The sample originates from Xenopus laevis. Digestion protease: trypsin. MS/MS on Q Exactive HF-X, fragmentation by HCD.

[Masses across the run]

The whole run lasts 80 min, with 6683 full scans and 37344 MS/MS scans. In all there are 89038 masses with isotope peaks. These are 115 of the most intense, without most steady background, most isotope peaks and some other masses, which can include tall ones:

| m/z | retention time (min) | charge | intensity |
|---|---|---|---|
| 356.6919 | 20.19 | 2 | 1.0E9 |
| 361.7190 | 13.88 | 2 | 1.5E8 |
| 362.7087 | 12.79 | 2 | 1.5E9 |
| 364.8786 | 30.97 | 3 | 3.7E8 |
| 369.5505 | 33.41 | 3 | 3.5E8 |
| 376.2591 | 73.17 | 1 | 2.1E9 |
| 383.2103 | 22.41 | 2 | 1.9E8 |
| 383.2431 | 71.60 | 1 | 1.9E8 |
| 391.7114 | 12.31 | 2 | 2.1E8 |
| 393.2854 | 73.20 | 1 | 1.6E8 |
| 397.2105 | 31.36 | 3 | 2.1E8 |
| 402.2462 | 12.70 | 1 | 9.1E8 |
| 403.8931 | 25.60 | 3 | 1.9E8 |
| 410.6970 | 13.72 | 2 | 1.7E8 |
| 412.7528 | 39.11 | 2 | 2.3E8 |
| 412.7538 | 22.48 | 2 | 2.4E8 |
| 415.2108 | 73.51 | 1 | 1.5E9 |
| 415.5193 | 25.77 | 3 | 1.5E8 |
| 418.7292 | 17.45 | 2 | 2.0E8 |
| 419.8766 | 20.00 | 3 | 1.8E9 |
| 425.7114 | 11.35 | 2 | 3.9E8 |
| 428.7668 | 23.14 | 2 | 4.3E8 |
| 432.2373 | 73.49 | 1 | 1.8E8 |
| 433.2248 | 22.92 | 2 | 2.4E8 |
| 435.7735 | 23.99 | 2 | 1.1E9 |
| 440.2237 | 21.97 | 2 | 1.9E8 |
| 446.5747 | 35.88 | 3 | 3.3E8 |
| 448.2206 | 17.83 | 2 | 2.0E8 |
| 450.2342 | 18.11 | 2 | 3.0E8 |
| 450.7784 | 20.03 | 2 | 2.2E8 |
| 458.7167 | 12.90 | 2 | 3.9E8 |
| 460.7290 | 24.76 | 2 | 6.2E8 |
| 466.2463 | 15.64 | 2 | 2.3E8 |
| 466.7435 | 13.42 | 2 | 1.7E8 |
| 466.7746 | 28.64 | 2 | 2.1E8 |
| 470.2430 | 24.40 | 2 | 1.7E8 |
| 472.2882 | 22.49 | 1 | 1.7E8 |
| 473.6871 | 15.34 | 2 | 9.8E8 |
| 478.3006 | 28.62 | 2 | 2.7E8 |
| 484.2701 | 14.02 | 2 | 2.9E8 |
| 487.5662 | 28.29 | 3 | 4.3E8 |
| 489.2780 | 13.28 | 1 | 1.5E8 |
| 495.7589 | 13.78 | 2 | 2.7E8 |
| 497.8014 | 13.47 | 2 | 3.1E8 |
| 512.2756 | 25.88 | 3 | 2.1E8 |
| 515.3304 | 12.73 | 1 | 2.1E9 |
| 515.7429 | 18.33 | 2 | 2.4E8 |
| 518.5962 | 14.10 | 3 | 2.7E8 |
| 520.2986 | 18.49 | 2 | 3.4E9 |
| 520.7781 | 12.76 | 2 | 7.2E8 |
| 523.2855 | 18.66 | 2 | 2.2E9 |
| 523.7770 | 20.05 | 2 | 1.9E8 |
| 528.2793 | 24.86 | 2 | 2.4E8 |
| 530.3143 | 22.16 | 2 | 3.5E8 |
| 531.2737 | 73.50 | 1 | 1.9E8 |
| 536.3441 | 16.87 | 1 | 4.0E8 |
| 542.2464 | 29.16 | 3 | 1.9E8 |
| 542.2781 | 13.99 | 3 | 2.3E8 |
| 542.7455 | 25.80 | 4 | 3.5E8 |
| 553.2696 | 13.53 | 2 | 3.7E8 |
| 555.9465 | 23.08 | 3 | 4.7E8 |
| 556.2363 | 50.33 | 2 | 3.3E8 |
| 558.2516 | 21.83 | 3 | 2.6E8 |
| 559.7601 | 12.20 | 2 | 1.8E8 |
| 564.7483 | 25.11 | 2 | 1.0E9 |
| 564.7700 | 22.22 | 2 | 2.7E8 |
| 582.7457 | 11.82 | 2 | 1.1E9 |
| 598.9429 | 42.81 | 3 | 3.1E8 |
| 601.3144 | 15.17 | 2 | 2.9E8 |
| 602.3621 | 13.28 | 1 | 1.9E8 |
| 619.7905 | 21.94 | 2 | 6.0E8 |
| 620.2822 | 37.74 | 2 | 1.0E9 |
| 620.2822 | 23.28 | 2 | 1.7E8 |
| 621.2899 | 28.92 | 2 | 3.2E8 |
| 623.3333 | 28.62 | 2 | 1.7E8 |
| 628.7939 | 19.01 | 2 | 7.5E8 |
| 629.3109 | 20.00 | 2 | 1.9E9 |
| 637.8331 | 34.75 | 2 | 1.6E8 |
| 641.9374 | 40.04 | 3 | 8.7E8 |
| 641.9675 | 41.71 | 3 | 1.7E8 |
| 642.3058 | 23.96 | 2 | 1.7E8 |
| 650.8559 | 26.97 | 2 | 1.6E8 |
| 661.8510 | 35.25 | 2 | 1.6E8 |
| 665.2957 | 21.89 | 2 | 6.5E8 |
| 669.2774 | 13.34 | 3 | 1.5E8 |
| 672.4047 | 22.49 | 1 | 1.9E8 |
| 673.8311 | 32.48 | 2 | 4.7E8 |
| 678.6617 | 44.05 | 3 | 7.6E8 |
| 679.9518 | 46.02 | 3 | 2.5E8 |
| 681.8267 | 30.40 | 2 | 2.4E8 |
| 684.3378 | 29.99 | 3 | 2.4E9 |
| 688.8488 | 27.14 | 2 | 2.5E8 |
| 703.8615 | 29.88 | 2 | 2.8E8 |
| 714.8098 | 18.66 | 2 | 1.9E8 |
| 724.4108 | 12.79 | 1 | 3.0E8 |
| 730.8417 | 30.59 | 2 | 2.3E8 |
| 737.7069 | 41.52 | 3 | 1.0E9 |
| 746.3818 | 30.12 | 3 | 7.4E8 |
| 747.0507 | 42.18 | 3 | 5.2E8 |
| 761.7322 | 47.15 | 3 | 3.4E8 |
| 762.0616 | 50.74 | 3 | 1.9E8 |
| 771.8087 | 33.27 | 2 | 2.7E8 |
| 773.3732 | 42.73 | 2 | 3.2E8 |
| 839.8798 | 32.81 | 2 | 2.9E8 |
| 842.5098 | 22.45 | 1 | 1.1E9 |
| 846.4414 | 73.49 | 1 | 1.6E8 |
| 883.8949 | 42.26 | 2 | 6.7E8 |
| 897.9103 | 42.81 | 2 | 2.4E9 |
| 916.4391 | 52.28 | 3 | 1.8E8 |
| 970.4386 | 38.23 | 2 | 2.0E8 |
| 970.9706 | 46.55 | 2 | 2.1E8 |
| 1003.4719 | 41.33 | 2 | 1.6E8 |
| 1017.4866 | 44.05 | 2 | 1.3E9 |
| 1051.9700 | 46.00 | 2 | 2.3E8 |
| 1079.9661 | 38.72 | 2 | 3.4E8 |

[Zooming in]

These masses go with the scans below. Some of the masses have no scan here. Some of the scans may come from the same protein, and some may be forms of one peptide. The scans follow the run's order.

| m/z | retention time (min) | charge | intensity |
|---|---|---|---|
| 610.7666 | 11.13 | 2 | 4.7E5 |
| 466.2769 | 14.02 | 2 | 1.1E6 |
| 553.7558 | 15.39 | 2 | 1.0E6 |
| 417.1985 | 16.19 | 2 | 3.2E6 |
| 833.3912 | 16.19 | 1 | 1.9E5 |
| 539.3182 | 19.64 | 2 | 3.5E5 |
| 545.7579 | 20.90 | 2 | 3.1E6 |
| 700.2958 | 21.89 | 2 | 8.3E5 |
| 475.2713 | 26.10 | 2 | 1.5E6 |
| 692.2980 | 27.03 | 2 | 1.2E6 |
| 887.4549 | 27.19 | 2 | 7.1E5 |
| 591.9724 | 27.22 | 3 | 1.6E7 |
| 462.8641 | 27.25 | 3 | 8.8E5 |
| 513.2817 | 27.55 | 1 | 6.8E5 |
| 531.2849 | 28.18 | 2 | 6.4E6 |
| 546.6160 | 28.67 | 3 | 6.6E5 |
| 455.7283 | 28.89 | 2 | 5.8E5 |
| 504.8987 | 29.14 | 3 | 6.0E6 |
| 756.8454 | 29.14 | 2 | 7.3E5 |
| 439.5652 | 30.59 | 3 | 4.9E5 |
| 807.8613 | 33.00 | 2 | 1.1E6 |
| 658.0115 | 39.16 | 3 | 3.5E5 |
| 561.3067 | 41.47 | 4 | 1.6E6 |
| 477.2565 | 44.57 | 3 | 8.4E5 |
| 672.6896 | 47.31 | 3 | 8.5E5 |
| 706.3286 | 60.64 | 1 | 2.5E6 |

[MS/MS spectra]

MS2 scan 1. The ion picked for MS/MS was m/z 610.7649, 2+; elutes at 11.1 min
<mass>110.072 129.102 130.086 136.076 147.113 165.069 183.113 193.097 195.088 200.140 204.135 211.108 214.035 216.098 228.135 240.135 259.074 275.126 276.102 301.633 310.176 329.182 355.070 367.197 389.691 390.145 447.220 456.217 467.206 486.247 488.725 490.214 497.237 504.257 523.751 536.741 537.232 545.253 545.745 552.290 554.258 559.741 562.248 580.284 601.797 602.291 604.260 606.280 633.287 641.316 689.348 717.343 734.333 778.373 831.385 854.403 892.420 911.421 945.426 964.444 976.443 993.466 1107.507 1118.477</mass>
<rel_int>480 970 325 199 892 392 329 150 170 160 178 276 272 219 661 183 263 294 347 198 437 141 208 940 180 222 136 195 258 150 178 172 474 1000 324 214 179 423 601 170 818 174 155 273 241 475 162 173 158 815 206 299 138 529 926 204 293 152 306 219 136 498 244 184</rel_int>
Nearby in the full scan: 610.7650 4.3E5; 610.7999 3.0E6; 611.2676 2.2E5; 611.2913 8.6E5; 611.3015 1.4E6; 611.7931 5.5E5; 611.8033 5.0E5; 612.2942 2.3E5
First choice: M(+15.99)QNPTADQDGK 0.99
Annotation: 129.102 y1-H2O, 130.086 y1-NH3, 147.113 y1, 204.135 y2, 259.074 b2-NH3, 276.102 b2, 390.145 b3, 447.220 y4, 562.248 y5, 633.287 y6, 734.333 y7, 831.385 y8, 945.426 y9

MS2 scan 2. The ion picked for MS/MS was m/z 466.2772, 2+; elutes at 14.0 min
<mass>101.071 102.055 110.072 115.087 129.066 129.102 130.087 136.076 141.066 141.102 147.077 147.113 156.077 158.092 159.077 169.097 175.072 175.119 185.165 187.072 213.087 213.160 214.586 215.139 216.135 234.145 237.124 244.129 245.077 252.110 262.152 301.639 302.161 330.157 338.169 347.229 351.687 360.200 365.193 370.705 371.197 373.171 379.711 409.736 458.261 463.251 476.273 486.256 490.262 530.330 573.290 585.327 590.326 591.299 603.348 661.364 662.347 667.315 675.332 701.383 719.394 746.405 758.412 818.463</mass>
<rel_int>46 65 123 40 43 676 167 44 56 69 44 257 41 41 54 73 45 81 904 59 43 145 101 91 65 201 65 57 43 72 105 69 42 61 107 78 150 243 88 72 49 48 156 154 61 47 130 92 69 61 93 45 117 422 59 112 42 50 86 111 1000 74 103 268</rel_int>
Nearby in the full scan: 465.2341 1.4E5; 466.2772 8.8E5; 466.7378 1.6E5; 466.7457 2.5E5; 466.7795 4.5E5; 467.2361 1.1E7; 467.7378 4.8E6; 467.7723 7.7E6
First choice: LVKDELSK 0.99
Annotation: 102.055 E immonium, 129.102 y1-H2O, 130.087 y1-NH3, 147.113 y1, 185.165 a2, 213.160 b2, 216.135 y2-H2O, 234.145 y2, 244.129 internal-KD, 245.077 internal-DE, 347.229 y3, 351.687 y6-NH3 2+, 360.200 y6 2+, 373.171 internal-KDE, 409.736 y7 2+, 458.261 y4-H2O, 476.273 y4, 486.256 internal-KDEL, 573.290 y5-H2O, 585.327 b5, 591.299 y5, 701.383 y6-H2O, 719.394 y6, 818.463 y7

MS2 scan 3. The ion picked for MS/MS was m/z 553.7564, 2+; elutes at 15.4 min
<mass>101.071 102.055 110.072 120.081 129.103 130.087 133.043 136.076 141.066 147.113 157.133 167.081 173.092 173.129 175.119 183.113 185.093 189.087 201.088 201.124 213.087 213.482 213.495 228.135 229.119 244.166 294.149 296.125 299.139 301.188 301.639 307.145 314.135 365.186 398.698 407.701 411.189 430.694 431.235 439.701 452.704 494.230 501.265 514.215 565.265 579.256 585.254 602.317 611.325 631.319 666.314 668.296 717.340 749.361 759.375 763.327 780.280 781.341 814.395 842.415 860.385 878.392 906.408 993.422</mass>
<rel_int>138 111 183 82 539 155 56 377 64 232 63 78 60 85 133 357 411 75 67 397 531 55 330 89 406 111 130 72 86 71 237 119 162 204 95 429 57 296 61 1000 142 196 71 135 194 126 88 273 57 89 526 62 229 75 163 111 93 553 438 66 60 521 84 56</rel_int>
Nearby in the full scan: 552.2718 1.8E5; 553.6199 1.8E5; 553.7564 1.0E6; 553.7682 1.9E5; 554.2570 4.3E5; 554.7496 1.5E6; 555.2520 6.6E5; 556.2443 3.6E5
First choice: LDPDTAEAM(+15.99)K 0.99
Annotation: 102.055 E immonium, 129.103 y1-H2O, 130.087 y1-NH3, 147.113 y1, 201.124 a2, 229.119 b2, 294.149 y2, 296.125 internal-PDT-H2O, 301.188 y3-CH4SO, 314.135 internal-PDT, 365.186 y3, 407.701 y8-CH4SO 2+, 430.694 y8-H2O 2+, 439.701 y8 2+, 494.230 y4, 501.265 y5-CH4SO, 514.215 internal-PDTAE, 565.265 y5, 585.254 internal-PDTAEA, 602.317 y6-CH4SO, 666.314 y6, 717.340 y7-CH4SO, 763.327 y7-H2O, 781.341 y7, 814.395 y8-CH4SO, 860.385 y8-H2O, 878.392 y8, 993.422 y9

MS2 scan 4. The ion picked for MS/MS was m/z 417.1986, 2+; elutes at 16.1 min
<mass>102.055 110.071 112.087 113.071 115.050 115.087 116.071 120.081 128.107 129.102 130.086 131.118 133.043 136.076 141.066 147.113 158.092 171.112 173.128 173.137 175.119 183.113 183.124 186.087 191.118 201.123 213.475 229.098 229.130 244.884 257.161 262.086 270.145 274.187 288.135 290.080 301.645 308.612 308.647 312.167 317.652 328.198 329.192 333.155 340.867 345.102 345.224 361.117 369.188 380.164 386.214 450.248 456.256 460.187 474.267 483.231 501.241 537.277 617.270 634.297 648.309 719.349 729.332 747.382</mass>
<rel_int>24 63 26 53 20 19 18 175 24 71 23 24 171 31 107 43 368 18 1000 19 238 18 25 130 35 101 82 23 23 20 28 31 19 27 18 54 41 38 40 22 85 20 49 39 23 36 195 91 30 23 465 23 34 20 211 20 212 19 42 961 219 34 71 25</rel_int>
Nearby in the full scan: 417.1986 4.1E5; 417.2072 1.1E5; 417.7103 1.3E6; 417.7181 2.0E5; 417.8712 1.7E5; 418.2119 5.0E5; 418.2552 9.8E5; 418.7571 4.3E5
First choice: NAFDGPGR 0.99
Annotation: 112.087 R-NH3 immonium, 120.081 F immonium, 158.092 a2, 175.119 y1, 186.087 b2, 312.167 y3-NH3, 329.192 y3, 333.155 b3, 369.188 y4-NH3, 386.214 y4, 483.231 y5-H2O, 501.241 y5, 648.309 y6, 719.349 y7

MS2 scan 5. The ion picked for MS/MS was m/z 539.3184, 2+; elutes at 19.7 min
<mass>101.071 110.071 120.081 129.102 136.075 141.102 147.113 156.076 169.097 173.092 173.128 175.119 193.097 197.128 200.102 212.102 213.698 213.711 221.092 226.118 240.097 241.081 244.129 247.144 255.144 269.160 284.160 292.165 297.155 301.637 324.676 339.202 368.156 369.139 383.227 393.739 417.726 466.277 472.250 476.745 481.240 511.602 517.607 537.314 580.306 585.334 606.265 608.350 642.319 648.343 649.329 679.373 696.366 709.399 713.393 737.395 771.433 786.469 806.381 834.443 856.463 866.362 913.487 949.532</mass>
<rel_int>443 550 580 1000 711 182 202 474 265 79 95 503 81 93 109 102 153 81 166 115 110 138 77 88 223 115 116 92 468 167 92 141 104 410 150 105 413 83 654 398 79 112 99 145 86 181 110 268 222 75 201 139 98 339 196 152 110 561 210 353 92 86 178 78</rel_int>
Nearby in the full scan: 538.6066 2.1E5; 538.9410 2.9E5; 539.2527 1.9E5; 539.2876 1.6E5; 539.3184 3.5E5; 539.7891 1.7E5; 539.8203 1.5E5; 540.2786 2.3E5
First choice: KYPQLISTK 0.35
Annotation: 101.071 Q immonium, 129.102 y1-H2O, 136.075 Y immonium, 147.113 y1, 292.165 b2, 393.739 y7 2+, 786.469 y7, 949.532 y8

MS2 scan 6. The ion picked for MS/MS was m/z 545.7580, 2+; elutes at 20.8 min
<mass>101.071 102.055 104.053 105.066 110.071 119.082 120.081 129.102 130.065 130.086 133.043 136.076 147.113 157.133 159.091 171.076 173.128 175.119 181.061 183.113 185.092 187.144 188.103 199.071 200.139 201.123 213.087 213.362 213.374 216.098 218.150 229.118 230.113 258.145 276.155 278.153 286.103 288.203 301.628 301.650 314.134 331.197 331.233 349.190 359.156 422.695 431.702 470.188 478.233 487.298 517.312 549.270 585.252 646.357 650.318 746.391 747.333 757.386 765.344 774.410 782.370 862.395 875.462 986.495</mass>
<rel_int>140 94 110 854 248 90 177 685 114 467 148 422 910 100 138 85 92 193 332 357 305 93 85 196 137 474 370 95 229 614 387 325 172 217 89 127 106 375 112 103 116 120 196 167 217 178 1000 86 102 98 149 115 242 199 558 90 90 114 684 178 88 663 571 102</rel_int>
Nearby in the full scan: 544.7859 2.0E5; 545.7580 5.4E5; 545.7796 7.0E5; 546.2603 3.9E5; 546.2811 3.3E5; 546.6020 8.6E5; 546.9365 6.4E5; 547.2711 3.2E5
Compared with scan 3, this peptide measures about 16.00 Da lighter. The peaks in common include scan 3's b2 and y1. Shifted by that mass: scan 3's y2 to 278.153, y3 to 349.190, y4 to 478.233, y5 to 549.270, y6 to 650.318.
First choice: LDPDTAEAMK 0.99
Annotation: 102.055 E immonium, 104.053 M immonium, 129.102 y1-H2O, 130.086 y1-NH3, 147.113 y1, 201.123 a2, 229.118 b2, 278.153 y2, 314.134 internal-PDT, 349.190 y3, 422.695 y8-H2O 2+, 431.702 y8 2+, 478.233 y4, 549.270 y5, 585.252 internal-PDTAEA, 650.318 y6, 747.333 y7-H2O, 765.344 y7, 862.395 y8

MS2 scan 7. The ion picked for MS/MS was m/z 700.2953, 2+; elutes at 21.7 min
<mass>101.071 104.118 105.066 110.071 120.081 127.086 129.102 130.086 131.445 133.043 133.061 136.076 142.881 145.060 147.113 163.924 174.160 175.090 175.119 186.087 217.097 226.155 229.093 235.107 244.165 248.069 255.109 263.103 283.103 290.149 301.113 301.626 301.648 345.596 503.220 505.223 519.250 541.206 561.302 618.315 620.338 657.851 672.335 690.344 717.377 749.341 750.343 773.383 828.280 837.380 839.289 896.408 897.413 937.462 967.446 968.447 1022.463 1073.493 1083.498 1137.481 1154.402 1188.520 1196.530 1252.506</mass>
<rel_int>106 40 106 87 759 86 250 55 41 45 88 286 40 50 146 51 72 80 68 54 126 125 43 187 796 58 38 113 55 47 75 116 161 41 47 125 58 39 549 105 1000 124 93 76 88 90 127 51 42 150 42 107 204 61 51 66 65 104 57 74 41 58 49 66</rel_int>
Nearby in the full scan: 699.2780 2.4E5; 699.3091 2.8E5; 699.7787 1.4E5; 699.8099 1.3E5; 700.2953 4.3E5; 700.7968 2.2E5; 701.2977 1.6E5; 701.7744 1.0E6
First choice: FDN(+0.98)GQM(+15.99)EPGYPK 0.99
Annotation: 101.071 Q immonium, 120.081 F immonium, 129.102 y1-H2O, 130.086 y1-NH3, 136.076 Y immonium, 147.113 y1, 186.087 internal-GQ, 226.155 y2-H2O, 235.107 a2, 244.165 y2, 263.103 b2, 301.113 internal-N(+0.98)GQ, 503.220 y9-NH3 2+, 561.302 y5, 672.335 y6-H2O, 690.344 y6, 773.383 y7-CH4SO, 837.380 y7, 839.289 b7, 1022.463 y9, 1073.493 y10-CH4SO, 1137.481 y10, 1188.520 y11-CH4SO, 1252.506 y11

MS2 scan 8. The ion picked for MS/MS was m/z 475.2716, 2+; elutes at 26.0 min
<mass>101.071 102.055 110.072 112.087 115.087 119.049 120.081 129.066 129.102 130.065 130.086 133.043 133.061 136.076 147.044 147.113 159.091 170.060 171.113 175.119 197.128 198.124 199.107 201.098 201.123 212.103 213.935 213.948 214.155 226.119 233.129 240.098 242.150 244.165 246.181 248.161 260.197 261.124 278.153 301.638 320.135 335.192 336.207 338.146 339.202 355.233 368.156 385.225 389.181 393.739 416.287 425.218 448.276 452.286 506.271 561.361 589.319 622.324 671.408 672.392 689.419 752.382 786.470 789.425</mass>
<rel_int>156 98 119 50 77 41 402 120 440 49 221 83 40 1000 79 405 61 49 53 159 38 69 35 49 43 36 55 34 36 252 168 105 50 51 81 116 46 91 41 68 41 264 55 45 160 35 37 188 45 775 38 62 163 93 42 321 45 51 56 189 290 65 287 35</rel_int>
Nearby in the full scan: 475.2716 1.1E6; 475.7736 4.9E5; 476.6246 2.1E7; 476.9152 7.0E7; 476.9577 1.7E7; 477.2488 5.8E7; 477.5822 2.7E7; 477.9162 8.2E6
First choice: YPQLISTK 0.99
Annotation: 101.071 Q immonium, 129.102 y1-H2O, 130.086 y1-NH3, 136.076 Y immonium, 147.113 y1, 198.124 internal-PQ-CO, 201.123 internal-IS, 214.155 internal-QL-CO, 226.119 internal-PQ, 233.129 a2, 242.150 internal-QL, 248.161 y2, 261.124 b2, 335.192 y3, 336.207 y6-H2O 2+, 339.202 internal-PQL, 355.233 internal-QLI, 385.225 y7-NH3 2+, 389.181 b3, 393.739 y7 2+, 448.276 y4, 452.286 internal-PQLI, 561.361 y5, 671.408 y6-H2O, 672.392 y6-NH3, 689.419 y6, 786.470 y7

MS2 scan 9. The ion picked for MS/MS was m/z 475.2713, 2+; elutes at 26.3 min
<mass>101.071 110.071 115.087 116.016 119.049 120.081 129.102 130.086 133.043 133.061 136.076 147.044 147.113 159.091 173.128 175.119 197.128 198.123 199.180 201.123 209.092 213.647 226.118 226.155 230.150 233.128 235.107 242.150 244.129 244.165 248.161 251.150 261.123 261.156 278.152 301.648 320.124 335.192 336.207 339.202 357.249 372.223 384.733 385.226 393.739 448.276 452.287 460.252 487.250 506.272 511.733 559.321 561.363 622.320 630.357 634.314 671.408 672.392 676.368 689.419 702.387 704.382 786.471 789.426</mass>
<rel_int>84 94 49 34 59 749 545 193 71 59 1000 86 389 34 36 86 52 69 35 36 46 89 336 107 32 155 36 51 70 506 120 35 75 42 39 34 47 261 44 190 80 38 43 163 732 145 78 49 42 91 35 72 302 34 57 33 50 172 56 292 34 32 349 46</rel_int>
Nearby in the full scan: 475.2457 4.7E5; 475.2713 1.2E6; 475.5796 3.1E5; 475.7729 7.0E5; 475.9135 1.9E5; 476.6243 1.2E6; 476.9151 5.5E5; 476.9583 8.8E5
The same precursor as scan 8 and at about the same time. Recurring here: that scan's y1, y2, y3, y4, y5, y6, y7 and y7 2+.
First choice: YPQLISTK 0.99
Annotation: 101.071 Q immonium, 129.102 y1-H2O, 130.086 y1-NH3, 136.076 Y immonium, 147.113 y1, 173.128 internal-IS-CO, 198.123 internal-PQ-CO, 201.123 internal-IS, 226.118 internal-PQ, 230.150 y2-H2O, 233.128 a2, 242.150 internal-QL, 248.161 y2, 261.123 b2, 335.192 y3, 336.207 y6-H2O 2+, 339.202 internal-PQL, 384.733 y7-H2O 2+, 385.226 y7-NH3 2+, 393.739 y7 2+, 448.276 y4, 452.287 internal-PQLI, 561.363 y5, 671.408 y6-H2O, 672.392 y6-NH3, 689.419 y6, 702.387 b6, 786.471 y7

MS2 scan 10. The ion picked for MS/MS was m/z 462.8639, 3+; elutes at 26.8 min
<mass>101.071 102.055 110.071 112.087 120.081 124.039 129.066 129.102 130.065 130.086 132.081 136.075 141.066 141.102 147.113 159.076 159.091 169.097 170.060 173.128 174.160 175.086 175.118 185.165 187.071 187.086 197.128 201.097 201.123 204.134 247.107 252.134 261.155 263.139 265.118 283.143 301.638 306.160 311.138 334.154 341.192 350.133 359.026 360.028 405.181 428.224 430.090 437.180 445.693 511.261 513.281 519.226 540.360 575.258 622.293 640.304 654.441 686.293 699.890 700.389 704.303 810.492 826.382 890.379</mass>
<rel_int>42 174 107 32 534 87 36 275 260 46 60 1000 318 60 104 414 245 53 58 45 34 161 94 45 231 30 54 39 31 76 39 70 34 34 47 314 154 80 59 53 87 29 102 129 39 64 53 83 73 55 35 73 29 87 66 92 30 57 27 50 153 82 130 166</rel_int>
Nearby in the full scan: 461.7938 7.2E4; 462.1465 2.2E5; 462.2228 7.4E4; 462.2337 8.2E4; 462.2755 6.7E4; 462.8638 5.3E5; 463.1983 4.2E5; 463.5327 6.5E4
First choice: GEYFWEM(+15.99)SHGK 0.99
Annotation: 102.055 E immonium, 110.071 H immonium, 120.081 F immonium, 129.102 y1-H2O, 130.086 y1-NH3, 136.075 Y immonium, 147.113 y1, 159.076 a2, 159.091 W immonium, 187.071 b2, 204.134 y2, 283.143 internal-YF-CO, 306.160 internal-FW-CO, 311.138 internal-YF, 334.154 internal-FW, 341.192 y3, 350.133 b3, 428.224 y4, 437.180 y7-NH3 2+, 445.693 y7 2+, 511.261 y5-CH4SO, 519.226 y8 2+, 575.258 y5, 640.304 y6-CH4SO, 686.293 y6-H2O, 704.303 y6, 826.382 y7-CH4SO, 890.379 y7

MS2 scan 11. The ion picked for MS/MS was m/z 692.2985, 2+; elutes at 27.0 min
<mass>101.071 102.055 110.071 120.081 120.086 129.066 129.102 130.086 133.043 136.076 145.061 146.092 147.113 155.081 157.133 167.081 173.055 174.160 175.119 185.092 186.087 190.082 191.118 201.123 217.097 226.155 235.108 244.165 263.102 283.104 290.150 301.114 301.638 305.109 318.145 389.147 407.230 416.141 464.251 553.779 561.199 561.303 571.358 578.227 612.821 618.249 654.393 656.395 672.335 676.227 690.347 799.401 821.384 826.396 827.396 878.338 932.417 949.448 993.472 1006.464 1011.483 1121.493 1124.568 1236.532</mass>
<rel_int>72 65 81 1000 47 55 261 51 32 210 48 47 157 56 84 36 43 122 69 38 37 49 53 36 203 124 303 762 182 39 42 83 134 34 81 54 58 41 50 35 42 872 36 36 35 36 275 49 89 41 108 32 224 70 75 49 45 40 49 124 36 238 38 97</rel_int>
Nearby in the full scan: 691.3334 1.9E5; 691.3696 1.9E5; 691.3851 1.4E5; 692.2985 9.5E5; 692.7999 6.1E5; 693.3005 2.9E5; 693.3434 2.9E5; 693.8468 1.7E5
Compared with scan 7, the neutral mass is about 15.99 Da lighter. Recurring here: that scan's b2, y1, y2, y5 and y6. Shifted by that mass: scan 7's y7 to 821.384, y9 to 1006.464, y10 to 1121.493, y11 to 1236.532.
First choice: FDN(+0.98)GQMEPGYPK 0.99
Annotation: 101.071 Q immonium, 102.055 E immonium, 120.081 F immonium, 129.102 y1-H2O, 130.086 y1-NH3, 136.076 Y immonium, 145.061 internal-N(+0.98)G-CO, 147.113 y1, 155.081 internal-PG, 173.055 internal-N(+0.98)G, 186.087 internal-GQ, 226.155 y2-H2O, 235.108 a2, 244.165 y2, 263.102 b2, 301.114 internal-N(+0.98)GQ, 318.145 internal-PGY, 389.147 internal-QME, 407.230 y3, 416.141 internal-DN(+0.98)GQ, 464.251 y4, 561.303 y5, 672.335 y6-H2O, 690.347 y6, 821.384 y7, 932.417 y8-NH3, 949.448 y8, 1006.464 y9, 1121.493 y10, 1236.532 y11

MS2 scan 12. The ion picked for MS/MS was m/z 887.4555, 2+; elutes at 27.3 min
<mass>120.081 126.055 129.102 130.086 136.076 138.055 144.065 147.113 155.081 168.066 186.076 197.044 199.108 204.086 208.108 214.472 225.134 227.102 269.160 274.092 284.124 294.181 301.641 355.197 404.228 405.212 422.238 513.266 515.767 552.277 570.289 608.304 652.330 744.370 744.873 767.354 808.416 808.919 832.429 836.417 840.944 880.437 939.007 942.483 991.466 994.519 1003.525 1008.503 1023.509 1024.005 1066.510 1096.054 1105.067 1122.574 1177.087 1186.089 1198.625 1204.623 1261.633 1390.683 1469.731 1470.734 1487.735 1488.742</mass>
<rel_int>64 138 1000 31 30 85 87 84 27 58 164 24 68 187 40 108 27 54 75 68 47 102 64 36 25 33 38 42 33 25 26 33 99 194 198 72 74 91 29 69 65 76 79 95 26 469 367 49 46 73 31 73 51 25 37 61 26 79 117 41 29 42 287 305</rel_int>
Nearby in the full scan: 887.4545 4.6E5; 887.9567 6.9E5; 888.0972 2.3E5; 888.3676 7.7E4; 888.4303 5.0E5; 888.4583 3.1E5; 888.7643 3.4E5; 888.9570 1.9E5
First choice: GTKPEGPVQIDTEQFK 0.99
Annotation: 120.081 F immonium, 129.102 y1-H2O, 130.086 y1-NH3, 147.113 y1, 269.160 b3-H2O, 284.124 internal-PEG, 294.181 y2, 355.197 internal-KPE, 404.228 y3-H2O, 405.212 y3-NH3, 422.238 y3, 513.266 b5, 552.277 b6-H2O, 570.289 b6, 608.304 internal-PEGPVQ, 652.330 y5, 744.370 y13 2+, 744.873 y13 2+ iso1, 767.354 y6, 808.416 y14 2+, 808.919 y14 2+ iso1, 880.437 y7, 991.466 y8-NH3, 1008.503 y8, 1122.574 b11, 1204.623 y10, 1261.633 y11, 1390.683 y12, 1469.731 y13-H2O, 1470.734 y13-H2O iso1, 1487.735 y13, 1488.742 y13 iso1

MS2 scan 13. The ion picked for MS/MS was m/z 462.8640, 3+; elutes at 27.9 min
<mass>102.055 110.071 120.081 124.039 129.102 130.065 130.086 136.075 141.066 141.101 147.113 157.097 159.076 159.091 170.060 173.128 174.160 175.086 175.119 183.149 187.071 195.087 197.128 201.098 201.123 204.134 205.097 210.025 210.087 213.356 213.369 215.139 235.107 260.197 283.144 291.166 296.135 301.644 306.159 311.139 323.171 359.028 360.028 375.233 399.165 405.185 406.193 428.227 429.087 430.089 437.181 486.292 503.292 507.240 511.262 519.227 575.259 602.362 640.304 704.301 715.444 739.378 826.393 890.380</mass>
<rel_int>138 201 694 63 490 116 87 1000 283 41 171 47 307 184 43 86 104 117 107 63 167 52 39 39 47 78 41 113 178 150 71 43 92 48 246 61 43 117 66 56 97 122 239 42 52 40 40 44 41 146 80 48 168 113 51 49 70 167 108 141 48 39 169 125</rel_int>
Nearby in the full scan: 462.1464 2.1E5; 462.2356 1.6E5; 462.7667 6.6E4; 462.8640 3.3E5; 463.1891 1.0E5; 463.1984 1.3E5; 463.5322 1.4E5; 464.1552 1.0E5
The same precursor as scan 10. Shared peaks include scan 10's b2, y1, y2, y4, y5, y6, y7 and y8 2+.
First choice: GEYFWEM(+15.99)SHGK 0.99
Annotation: 102.055 E immonium, 110.071 H immonium, 120.081 F immonium, 129.102 y1-H2O, 130.086 y1-NH3, 136.075 Y immonium, 147.113 y1, 159.076 a2, 159.091 W immonium, 187.071 b2, 195.087 internal-HG, 204.134 y2, 283.144 internal-YF-CO, 311.139 internal-YF, 428.227 y4, 437.181 y7-NH3 2+, 511.262 y5-CH4SO, 519.227 y8 2+, 575.259 y5, 640.304 y6-CH4SO, 704.301 y6, 890.380 y7

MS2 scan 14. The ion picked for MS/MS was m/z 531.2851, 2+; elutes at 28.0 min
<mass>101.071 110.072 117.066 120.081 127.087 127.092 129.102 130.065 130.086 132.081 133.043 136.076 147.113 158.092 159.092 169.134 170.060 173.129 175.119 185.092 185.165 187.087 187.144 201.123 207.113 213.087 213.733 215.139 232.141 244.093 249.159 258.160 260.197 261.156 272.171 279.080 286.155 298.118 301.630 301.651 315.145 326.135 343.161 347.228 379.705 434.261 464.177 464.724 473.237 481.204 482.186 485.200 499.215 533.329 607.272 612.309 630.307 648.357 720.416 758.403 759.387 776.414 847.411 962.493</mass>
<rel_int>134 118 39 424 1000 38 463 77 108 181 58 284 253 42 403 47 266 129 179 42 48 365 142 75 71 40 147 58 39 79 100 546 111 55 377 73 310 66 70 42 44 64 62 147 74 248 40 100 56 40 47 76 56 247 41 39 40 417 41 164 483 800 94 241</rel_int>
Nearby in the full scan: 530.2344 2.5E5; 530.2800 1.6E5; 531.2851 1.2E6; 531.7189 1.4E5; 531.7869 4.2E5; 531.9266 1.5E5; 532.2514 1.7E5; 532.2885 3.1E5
First choice: VWQDVSSLK 0.99
Annotation: 101.071 Q immonium, 129.102 y1-H2O, 130.086 y1-NH3, 147.113 y1, 159.092 W immonium, 173.129 internal-SL-CO, 201.123 internal-SL, 244.093 internal-QD, 258.160 a2, 260.197 y2, 286.155 b2, 315.145 internal-WQ, 343.161 internal-QDV, 347.228 y3, 379.705 y7-H2O 2+, 434.261 y4, 473.237 y8-NH3 2+, 533.329 y5, 648.357 y6, 758.403 y7-H2O, 759.387 y7-NH3, 776.414 y7, 962.493 y8

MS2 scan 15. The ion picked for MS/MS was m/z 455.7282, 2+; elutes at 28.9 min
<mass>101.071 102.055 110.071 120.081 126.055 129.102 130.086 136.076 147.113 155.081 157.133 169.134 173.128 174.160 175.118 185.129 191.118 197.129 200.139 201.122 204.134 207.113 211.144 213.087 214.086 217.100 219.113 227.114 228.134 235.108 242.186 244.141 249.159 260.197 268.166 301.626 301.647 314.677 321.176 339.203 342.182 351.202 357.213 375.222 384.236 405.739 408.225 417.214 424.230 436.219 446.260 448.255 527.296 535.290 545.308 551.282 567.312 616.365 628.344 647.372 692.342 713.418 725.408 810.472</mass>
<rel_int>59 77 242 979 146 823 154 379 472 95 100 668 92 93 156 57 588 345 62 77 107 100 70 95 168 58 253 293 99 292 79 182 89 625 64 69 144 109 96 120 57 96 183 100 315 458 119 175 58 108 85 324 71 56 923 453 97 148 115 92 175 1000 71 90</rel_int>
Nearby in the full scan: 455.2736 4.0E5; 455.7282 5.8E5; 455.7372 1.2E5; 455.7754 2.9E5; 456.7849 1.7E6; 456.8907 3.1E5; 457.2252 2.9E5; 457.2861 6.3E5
First choice: AFM(+15.99)PPFGK 0.99
Annotation: 120.081 F immonium, 129.102 y1-H2O, 130.086 y1-NH3, 147.113 y1, 191.118 a2, 204.134 y2, 219.113 b2, 342.182 internal-PPF, 351.202 y3, 448.255 y4, 545.308 y5, 628.344 y6-CH4SO, 692.342 y6

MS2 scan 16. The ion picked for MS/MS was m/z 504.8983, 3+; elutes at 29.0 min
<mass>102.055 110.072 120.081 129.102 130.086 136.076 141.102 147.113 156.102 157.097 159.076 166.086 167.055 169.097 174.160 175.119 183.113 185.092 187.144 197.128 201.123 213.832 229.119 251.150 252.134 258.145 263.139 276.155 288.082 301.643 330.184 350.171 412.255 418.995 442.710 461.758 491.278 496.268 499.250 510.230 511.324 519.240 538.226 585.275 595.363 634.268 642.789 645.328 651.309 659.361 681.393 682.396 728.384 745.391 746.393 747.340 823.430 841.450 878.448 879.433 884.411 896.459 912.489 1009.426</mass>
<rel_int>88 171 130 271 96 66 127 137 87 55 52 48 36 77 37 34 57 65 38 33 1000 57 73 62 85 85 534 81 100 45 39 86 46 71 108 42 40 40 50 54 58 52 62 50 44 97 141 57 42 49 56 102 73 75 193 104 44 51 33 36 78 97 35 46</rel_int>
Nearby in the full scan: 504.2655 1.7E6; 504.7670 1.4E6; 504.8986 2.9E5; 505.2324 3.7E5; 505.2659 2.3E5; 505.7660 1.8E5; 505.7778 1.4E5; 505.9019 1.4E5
First choice: DIDGDLHLDNEEK 0.99
Annotation: 102.055 E immonium, 110.072 H immonium, 129.102 y1-H2O, 130.086 y1-NH3, 147.113 y1, 201.123 a2, 229.119 b2, 258.145 y2-H2O, 276.155 y2, 288.082 internal-DGD, 442.710 y7 2+, 499.250 y8 2+, 519.240 y4, 585.275 y10 2+, 634.268 y5, 642.789 y11 2+, 884.411 y7

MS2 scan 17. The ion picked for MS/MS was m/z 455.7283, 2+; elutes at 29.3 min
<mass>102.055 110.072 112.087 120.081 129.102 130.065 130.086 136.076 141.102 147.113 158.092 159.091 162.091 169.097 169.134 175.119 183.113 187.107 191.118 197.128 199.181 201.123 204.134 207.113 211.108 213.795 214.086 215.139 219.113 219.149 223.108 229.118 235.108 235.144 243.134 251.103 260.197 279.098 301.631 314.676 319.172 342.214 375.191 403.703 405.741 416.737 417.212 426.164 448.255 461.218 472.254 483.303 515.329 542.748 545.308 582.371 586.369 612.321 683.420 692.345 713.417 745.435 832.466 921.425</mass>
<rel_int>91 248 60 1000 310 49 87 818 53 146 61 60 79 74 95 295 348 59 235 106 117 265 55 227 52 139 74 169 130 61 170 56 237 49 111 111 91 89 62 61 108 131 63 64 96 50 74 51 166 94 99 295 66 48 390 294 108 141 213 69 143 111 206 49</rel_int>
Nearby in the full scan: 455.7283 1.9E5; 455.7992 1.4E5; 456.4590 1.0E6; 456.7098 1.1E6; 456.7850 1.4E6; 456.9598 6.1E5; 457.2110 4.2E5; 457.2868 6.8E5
The same precursor as scan 15 and at about the same time. Shared peaks include that scan's b2, y1, y2, y4, y5 and y6.
First choice: AFM(+15.99)PPFGK 0.85
Annotation: 120.081 F immonium, 129.102 y1-H2O, 130.086 y1-NH3, 147.113 y1, 187.107 y2-NH3, 191.118 a2, 204.134 y2, 219.113 b2, 448.255 y4, 545.308 y5, 692.345 y6

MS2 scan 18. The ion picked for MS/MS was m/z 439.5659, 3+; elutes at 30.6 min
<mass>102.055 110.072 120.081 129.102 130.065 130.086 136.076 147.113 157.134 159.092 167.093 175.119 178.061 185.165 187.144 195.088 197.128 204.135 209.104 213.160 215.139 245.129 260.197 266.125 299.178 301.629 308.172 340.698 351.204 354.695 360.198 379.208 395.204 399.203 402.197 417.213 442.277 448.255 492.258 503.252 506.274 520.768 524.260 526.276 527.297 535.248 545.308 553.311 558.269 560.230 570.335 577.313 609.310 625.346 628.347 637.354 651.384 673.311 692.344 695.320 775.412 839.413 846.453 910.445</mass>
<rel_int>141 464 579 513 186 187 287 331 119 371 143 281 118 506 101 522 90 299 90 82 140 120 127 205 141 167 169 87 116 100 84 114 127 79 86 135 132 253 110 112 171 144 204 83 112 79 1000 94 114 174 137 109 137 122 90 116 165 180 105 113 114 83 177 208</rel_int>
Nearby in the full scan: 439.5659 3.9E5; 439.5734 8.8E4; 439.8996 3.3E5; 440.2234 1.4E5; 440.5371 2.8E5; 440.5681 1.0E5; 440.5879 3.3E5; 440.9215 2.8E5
Relative to scan 17, the neutral mass is about 406.23 Da heavier. Shared peaks include scan 17's y1, y2, y4, y5 and y6. Moved by the same mass: scan 17's b2 to 625.346 (b6 here).
First choice: VLGHAFM(+15.99)PPFGK 0.99
Annotation: 110.072 H immonium, 120.081 F immonium, 129.102 y1-H2O, 130.086 y1-NH3, 147.113 y1, 185.165 a2, 204.135 y2, 213.160 b2, 266.125 internal-GHA, 308.172 internal-LGH, 351.204 y3, 379.208 internal-LGHA, 399.203 internal-PPFG, 448.255 y4, 492.258 y9-CH4SO 2+, 524.260 y9 2+, 545.308 y5, 577.313 y11-CH4SO 2+, 609.310 y11 2+, 625.346 b6, 628.347 y6-CH4SO, 692.344 y6, 775.412 y7-CH4SO, 839.413 y7, 846.453 y8-CH4SO, 910.445 y8

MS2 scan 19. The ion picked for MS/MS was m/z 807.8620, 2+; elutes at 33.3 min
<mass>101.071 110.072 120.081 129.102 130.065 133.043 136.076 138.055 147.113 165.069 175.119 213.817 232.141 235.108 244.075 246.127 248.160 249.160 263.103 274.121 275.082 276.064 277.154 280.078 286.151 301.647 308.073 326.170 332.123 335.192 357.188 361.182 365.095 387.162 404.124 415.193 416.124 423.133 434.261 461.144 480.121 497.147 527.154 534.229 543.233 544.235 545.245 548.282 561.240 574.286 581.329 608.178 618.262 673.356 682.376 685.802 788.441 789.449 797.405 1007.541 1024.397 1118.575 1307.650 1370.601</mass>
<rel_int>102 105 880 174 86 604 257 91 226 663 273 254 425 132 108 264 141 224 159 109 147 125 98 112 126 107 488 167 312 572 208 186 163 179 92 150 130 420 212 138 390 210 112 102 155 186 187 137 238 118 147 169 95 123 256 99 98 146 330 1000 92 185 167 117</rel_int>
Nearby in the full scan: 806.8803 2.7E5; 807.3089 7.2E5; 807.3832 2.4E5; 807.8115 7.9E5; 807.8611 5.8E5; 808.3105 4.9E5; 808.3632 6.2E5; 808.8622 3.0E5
First choice: M(+15.99)C(+57.02)GDQPIDTFVSTK 0.99
Annotation: 101.071 Q immonium, 120.081 F immonium, 129.102 y1-H2O, 133.043 C(cam) immonium, 147.113 y1, 244.075 b2-CH4SO, 248.160 y2, 280.078 a2, 308.073 b2, 326.170 internal-PID, 335.192 y3, 365.095 b3, 416.124 b4-CH4SO, 434.261 y4, 461.144 internal-C(+57.02)GDQ, 480.121 b4, 574.286 internal-PIDTF, 581.329 y5, 608.178 b5, 673.356 internal-PIDTFV, 682.376 y6, 797.405 y7, 1007.541 y9, 1118.575 y10-NH3, 1307.650 y12

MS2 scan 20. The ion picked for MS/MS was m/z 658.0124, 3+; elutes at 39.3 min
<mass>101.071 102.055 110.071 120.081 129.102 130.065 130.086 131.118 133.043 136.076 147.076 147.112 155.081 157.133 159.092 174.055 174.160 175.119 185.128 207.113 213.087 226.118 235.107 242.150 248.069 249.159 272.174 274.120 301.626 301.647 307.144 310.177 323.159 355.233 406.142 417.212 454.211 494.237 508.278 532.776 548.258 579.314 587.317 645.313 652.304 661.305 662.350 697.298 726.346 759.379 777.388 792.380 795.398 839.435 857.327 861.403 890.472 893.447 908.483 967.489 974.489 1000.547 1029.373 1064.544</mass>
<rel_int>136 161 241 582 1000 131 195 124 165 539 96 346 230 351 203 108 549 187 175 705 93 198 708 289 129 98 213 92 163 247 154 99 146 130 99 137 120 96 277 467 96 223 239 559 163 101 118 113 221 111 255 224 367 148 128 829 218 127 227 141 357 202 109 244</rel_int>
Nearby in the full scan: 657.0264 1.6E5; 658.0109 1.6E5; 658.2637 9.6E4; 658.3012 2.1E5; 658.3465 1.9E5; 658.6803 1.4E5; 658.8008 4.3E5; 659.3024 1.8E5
First choice: ALGLDHSTIPGALM(+15.99)APTYK 0.99
Annotation: 110.071 H immonium, 129.102 y1-H2O, 130.086 y1-NH3, 136.076 Y immonium, 147.076 y2-NH3 2+, 147.112 y1, 157.133 a2, 185.128 b2, 226.118 internal-PGA, 242.150 b3, 310.177 y2, 355.233 b4, 508.278 y4, 532.776 y10 2+, 579.314 y5, 662.350 y6-CH4SO, 726.346 y6, 777.388 b8-H2O, 795.398 b8, 839.435 y7, 890.472 b9-H2O, 893.447 y8-NH3, 908.483 b9, 967.489 y9, 1000.547 y10-CH4SO, 1064.544 y10

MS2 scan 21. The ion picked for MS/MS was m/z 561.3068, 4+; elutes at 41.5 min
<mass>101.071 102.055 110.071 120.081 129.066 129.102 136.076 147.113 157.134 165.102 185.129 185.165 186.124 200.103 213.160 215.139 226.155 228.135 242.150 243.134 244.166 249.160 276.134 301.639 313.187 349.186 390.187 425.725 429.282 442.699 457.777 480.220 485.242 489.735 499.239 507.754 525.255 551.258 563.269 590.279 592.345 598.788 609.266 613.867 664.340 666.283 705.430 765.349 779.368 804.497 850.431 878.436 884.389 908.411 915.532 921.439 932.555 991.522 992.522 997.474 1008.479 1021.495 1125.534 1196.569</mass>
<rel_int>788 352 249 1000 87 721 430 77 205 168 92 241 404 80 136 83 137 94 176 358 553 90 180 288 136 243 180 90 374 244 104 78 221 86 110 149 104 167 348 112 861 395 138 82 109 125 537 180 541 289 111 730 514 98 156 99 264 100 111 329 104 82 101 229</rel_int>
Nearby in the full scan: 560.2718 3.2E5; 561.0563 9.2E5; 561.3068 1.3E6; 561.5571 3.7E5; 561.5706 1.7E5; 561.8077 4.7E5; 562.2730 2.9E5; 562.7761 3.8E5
First choice: FQLHQDDIQAIQVLYGKPK selected as M+1 0.99
Annotation: 101.071 Q immonium, 110.071 H immonium, 120.081 F immonium, 129.102 y1-H2O, 136.076 Y immonium, 147.113 y1, 157.134 internal-AI-CO, 185.129 internal-AI, 185.165 internal-VL-CO, 186.124 internal-GK, 200.103 internal-QA, 213.160 internal-VL, 226.155 y2-H2O, 228.135 internal-QV, 242.150 internal-QL, 244.166 y2, 276.134 b2, 313.187 internal-IQA, 349.186 internal-YGK, 429.282 y4, 442.699 b7 2+, 499.239 b8 2+, 563.269 b9 2+, 590.279 b10-NH3 2+, 592.345 y5, 598.788 b10 2+, 705.430 y6, 804.497 y7, 884.389 b7, 915.532 y8-NH3, 932.555 y8, 997.474 b8, 1125.534 b9, 1196.569 b10

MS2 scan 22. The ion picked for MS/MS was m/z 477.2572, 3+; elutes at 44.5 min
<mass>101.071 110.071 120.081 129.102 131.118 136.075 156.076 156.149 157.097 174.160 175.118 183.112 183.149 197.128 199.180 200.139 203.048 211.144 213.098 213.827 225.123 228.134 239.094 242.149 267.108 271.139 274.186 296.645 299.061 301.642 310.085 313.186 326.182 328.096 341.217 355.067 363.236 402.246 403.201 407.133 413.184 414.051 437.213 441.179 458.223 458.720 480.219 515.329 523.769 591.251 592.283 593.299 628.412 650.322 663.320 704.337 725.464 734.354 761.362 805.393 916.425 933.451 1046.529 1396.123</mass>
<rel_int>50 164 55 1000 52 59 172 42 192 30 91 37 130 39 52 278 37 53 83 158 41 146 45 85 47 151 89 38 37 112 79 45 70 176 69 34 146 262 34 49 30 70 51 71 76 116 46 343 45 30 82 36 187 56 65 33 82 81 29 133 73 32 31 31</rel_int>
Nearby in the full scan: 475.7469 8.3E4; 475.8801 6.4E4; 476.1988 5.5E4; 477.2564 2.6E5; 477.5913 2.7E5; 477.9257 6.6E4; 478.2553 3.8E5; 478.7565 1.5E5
First choice: GVNLLQAAAHELGH 0.99
Annotation: 101.071 Q immonium, 110.071 H immonium, 129.102 a2, 156.076 y1, 157.097 b2, 200.139 internal-NL-CO, 213.098 y2, 228.134 internal-NL, 242.149 internal-LQ, 267.108 internal-HE, 271.139 b3, 296.645 y5 2+, 313.186 internal-LQA, 326.182 y3, 341.217 internal-NLL, 403.201 y8 2+, 437.213 y4-H2O, 458.223 y9-H2O 2+, 458.720 y9-NH3 2+, 523.769 y10 2+, 592.283 y5, 663.320 y6, 734.354 y7, 805.393 y8, 916.425 y9-NH3, 933.451 y9, 1046.529 y10

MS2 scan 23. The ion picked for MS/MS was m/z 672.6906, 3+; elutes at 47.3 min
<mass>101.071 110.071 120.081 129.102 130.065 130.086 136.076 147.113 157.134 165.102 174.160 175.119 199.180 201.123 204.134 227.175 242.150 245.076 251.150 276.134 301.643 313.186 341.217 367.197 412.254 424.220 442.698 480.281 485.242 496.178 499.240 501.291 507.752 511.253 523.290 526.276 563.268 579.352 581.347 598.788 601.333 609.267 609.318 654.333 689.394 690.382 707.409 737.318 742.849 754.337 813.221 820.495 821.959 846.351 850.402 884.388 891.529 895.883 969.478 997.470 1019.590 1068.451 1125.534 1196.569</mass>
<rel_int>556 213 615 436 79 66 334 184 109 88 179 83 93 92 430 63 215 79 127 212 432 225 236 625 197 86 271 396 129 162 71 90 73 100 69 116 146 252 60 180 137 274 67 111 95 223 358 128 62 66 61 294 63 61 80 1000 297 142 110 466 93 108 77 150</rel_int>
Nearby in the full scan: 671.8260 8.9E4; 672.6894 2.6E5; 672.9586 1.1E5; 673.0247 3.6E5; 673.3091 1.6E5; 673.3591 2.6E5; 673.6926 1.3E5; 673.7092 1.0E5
First choice: FQLHQDDIQAIQVLYGK 0.99
Annotation: 101.071 Q immonium, 110.071 H immonium, 120.081 F immonium, 129.102 y1-H2O, 130.086 y1-NH3, 136.076 Y immonium, 147.113 y1, 204.134 y2, 242.150 internal-QL, 251.150 internal-LH, 276.134 b2, 313.186 internal-IQA, 341.217 internal-IQV, 367.197 y3, 412.254 internal-AIQV, 442.698 b7 2+, 480.281 y4, 496.178 internal-HQDD, 499.240 b8 2+, 526.276 b4, 563.268 b9 2+, 579.352 y5, 598.788 b10 2+, 654.333 b5, 690.382 y6-NH3, 707.409 y6, 820.495 y7, 884.388 b7, 891.529 y8, 969.478 a8, 997.470 b8, 1019.590 y9, 1125.534 b9, 1196.569 b10

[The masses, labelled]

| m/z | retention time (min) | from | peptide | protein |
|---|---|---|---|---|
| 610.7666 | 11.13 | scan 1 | M(+15.99)QNPTADQDGK | Matrix metalloproteinase-18-like (A0A1L8FB35) |
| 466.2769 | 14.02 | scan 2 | LVKDELSK | Matrix metalloproteinase-18-like (A0A1L8FB35) |
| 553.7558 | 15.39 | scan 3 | LDPDTAEAM(+15.99)K | Matrix metalloproteinase-18-like (A0A1L8FB35) |
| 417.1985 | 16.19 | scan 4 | NAFDGPGR | Matrix metalloproteinase-18-like (A0A1L8FB35) |
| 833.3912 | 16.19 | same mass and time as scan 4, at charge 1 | NAFDGPGR | Matrix metalloproteinase-18-like (A0A1L8FB35) |
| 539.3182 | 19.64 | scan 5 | KYPQLISTK (only a guess) | Matrix metalloproteinase-18-like (A0A1L8FB35), if the peptide is right |
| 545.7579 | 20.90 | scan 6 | LDPDTAEAMK | Matrix metalloproteinase-18-like (A0A1L8FB35) |
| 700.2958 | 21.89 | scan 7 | FDN(+0.98)GQM(+15.99)EPGYPK | Matrix metalloproteinase-18-like (A0A1L8FB35) |
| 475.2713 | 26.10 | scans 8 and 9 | YPQLISTK | Matrix metalloproteinase-18-like (A0A1L8FB35) |
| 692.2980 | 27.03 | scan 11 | FDN(+0.98)GQMEPGYPK | Matrix metalloproteinase-18-like (A0A1L8FB35) |
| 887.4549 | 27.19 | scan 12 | GTKPEGPVQIDTEQFK | Matrix metalloproteinase-18-like (A0A1L8FB35) |
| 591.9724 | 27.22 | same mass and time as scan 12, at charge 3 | GTKPEGPVQIDTEQFK | Matrix metalloproteinase-18-like (A0A1L8FB35) |
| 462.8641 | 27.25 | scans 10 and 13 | GEYFWEM(+15.99)SHGK | Matrix metalloproteinase-18-like (A0A1L8FB35) |
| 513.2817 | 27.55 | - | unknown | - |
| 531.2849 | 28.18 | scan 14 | VWQDVSSLK | Matrix metalloproteinase-18-like (A0A1L8FB35) |
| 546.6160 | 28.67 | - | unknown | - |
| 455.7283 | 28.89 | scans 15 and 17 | AFM(+15.99)PPFGK | Matrix metalloproteinase-18-like (A0A1L8FB35) |
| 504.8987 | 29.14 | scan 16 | DIDGDLHLDNEEK | Matrix metalloproteinase-18-like (A0A1L8FB35) |
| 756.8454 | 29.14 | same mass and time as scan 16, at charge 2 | DIDGDLHLDNEEK | Matrix metalloproteinase-18-like (A0A1L8FB35) |
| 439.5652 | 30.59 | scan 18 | VLGHAFM(+15.99)PPFGK | Matrix metalloproteinase-18-like (A0A1L8FB35) |
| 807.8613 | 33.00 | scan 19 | M(+15.99)C(+57.02)GDQPIDTFVSTK | Matrix metalloproteinase-18-like (A0A1L8FB35) |
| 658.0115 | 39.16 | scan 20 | ALGLDHSTIPGALM(+15.99)APTYK | Matrix metalloproteinase-18-like (A0A1L8FB35) |
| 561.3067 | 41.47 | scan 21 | FQLHQDDIQAIQVLYGKPK selected as M+1 | Matrix metalloproteinase-18-like (A0A1L8FB35) |
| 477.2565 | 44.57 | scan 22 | GVNLLQAAAHELGH | Matrix metalloproteinase-18-like (A0A1L8FB35) |
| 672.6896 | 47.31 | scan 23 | FQLHQDDIQAIQVLYGK | Matrix metalloproteinase-18-like (A0A1L8FB35) |
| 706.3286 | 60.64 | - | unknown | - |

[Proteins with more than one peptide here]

- Scans 1, 2, 3, 4, 6, 7, 8, 9, 10, 11, 12, 13, 14, 15, 16, 17, 18, 19, 20, 21, 22 and 23: 17 peptides of Matrix metalloproteinase-18-like (LOC108699276, A0A1L8FB35). These scans cover residues 54-69, 125-134, 173-180, 184-192, 219-238, 242-254, 262-294, 300-318, 360-373, 382-392, 401-408, 422-432 and 444-455 of its 573 residues. Scan 5 may belong here too.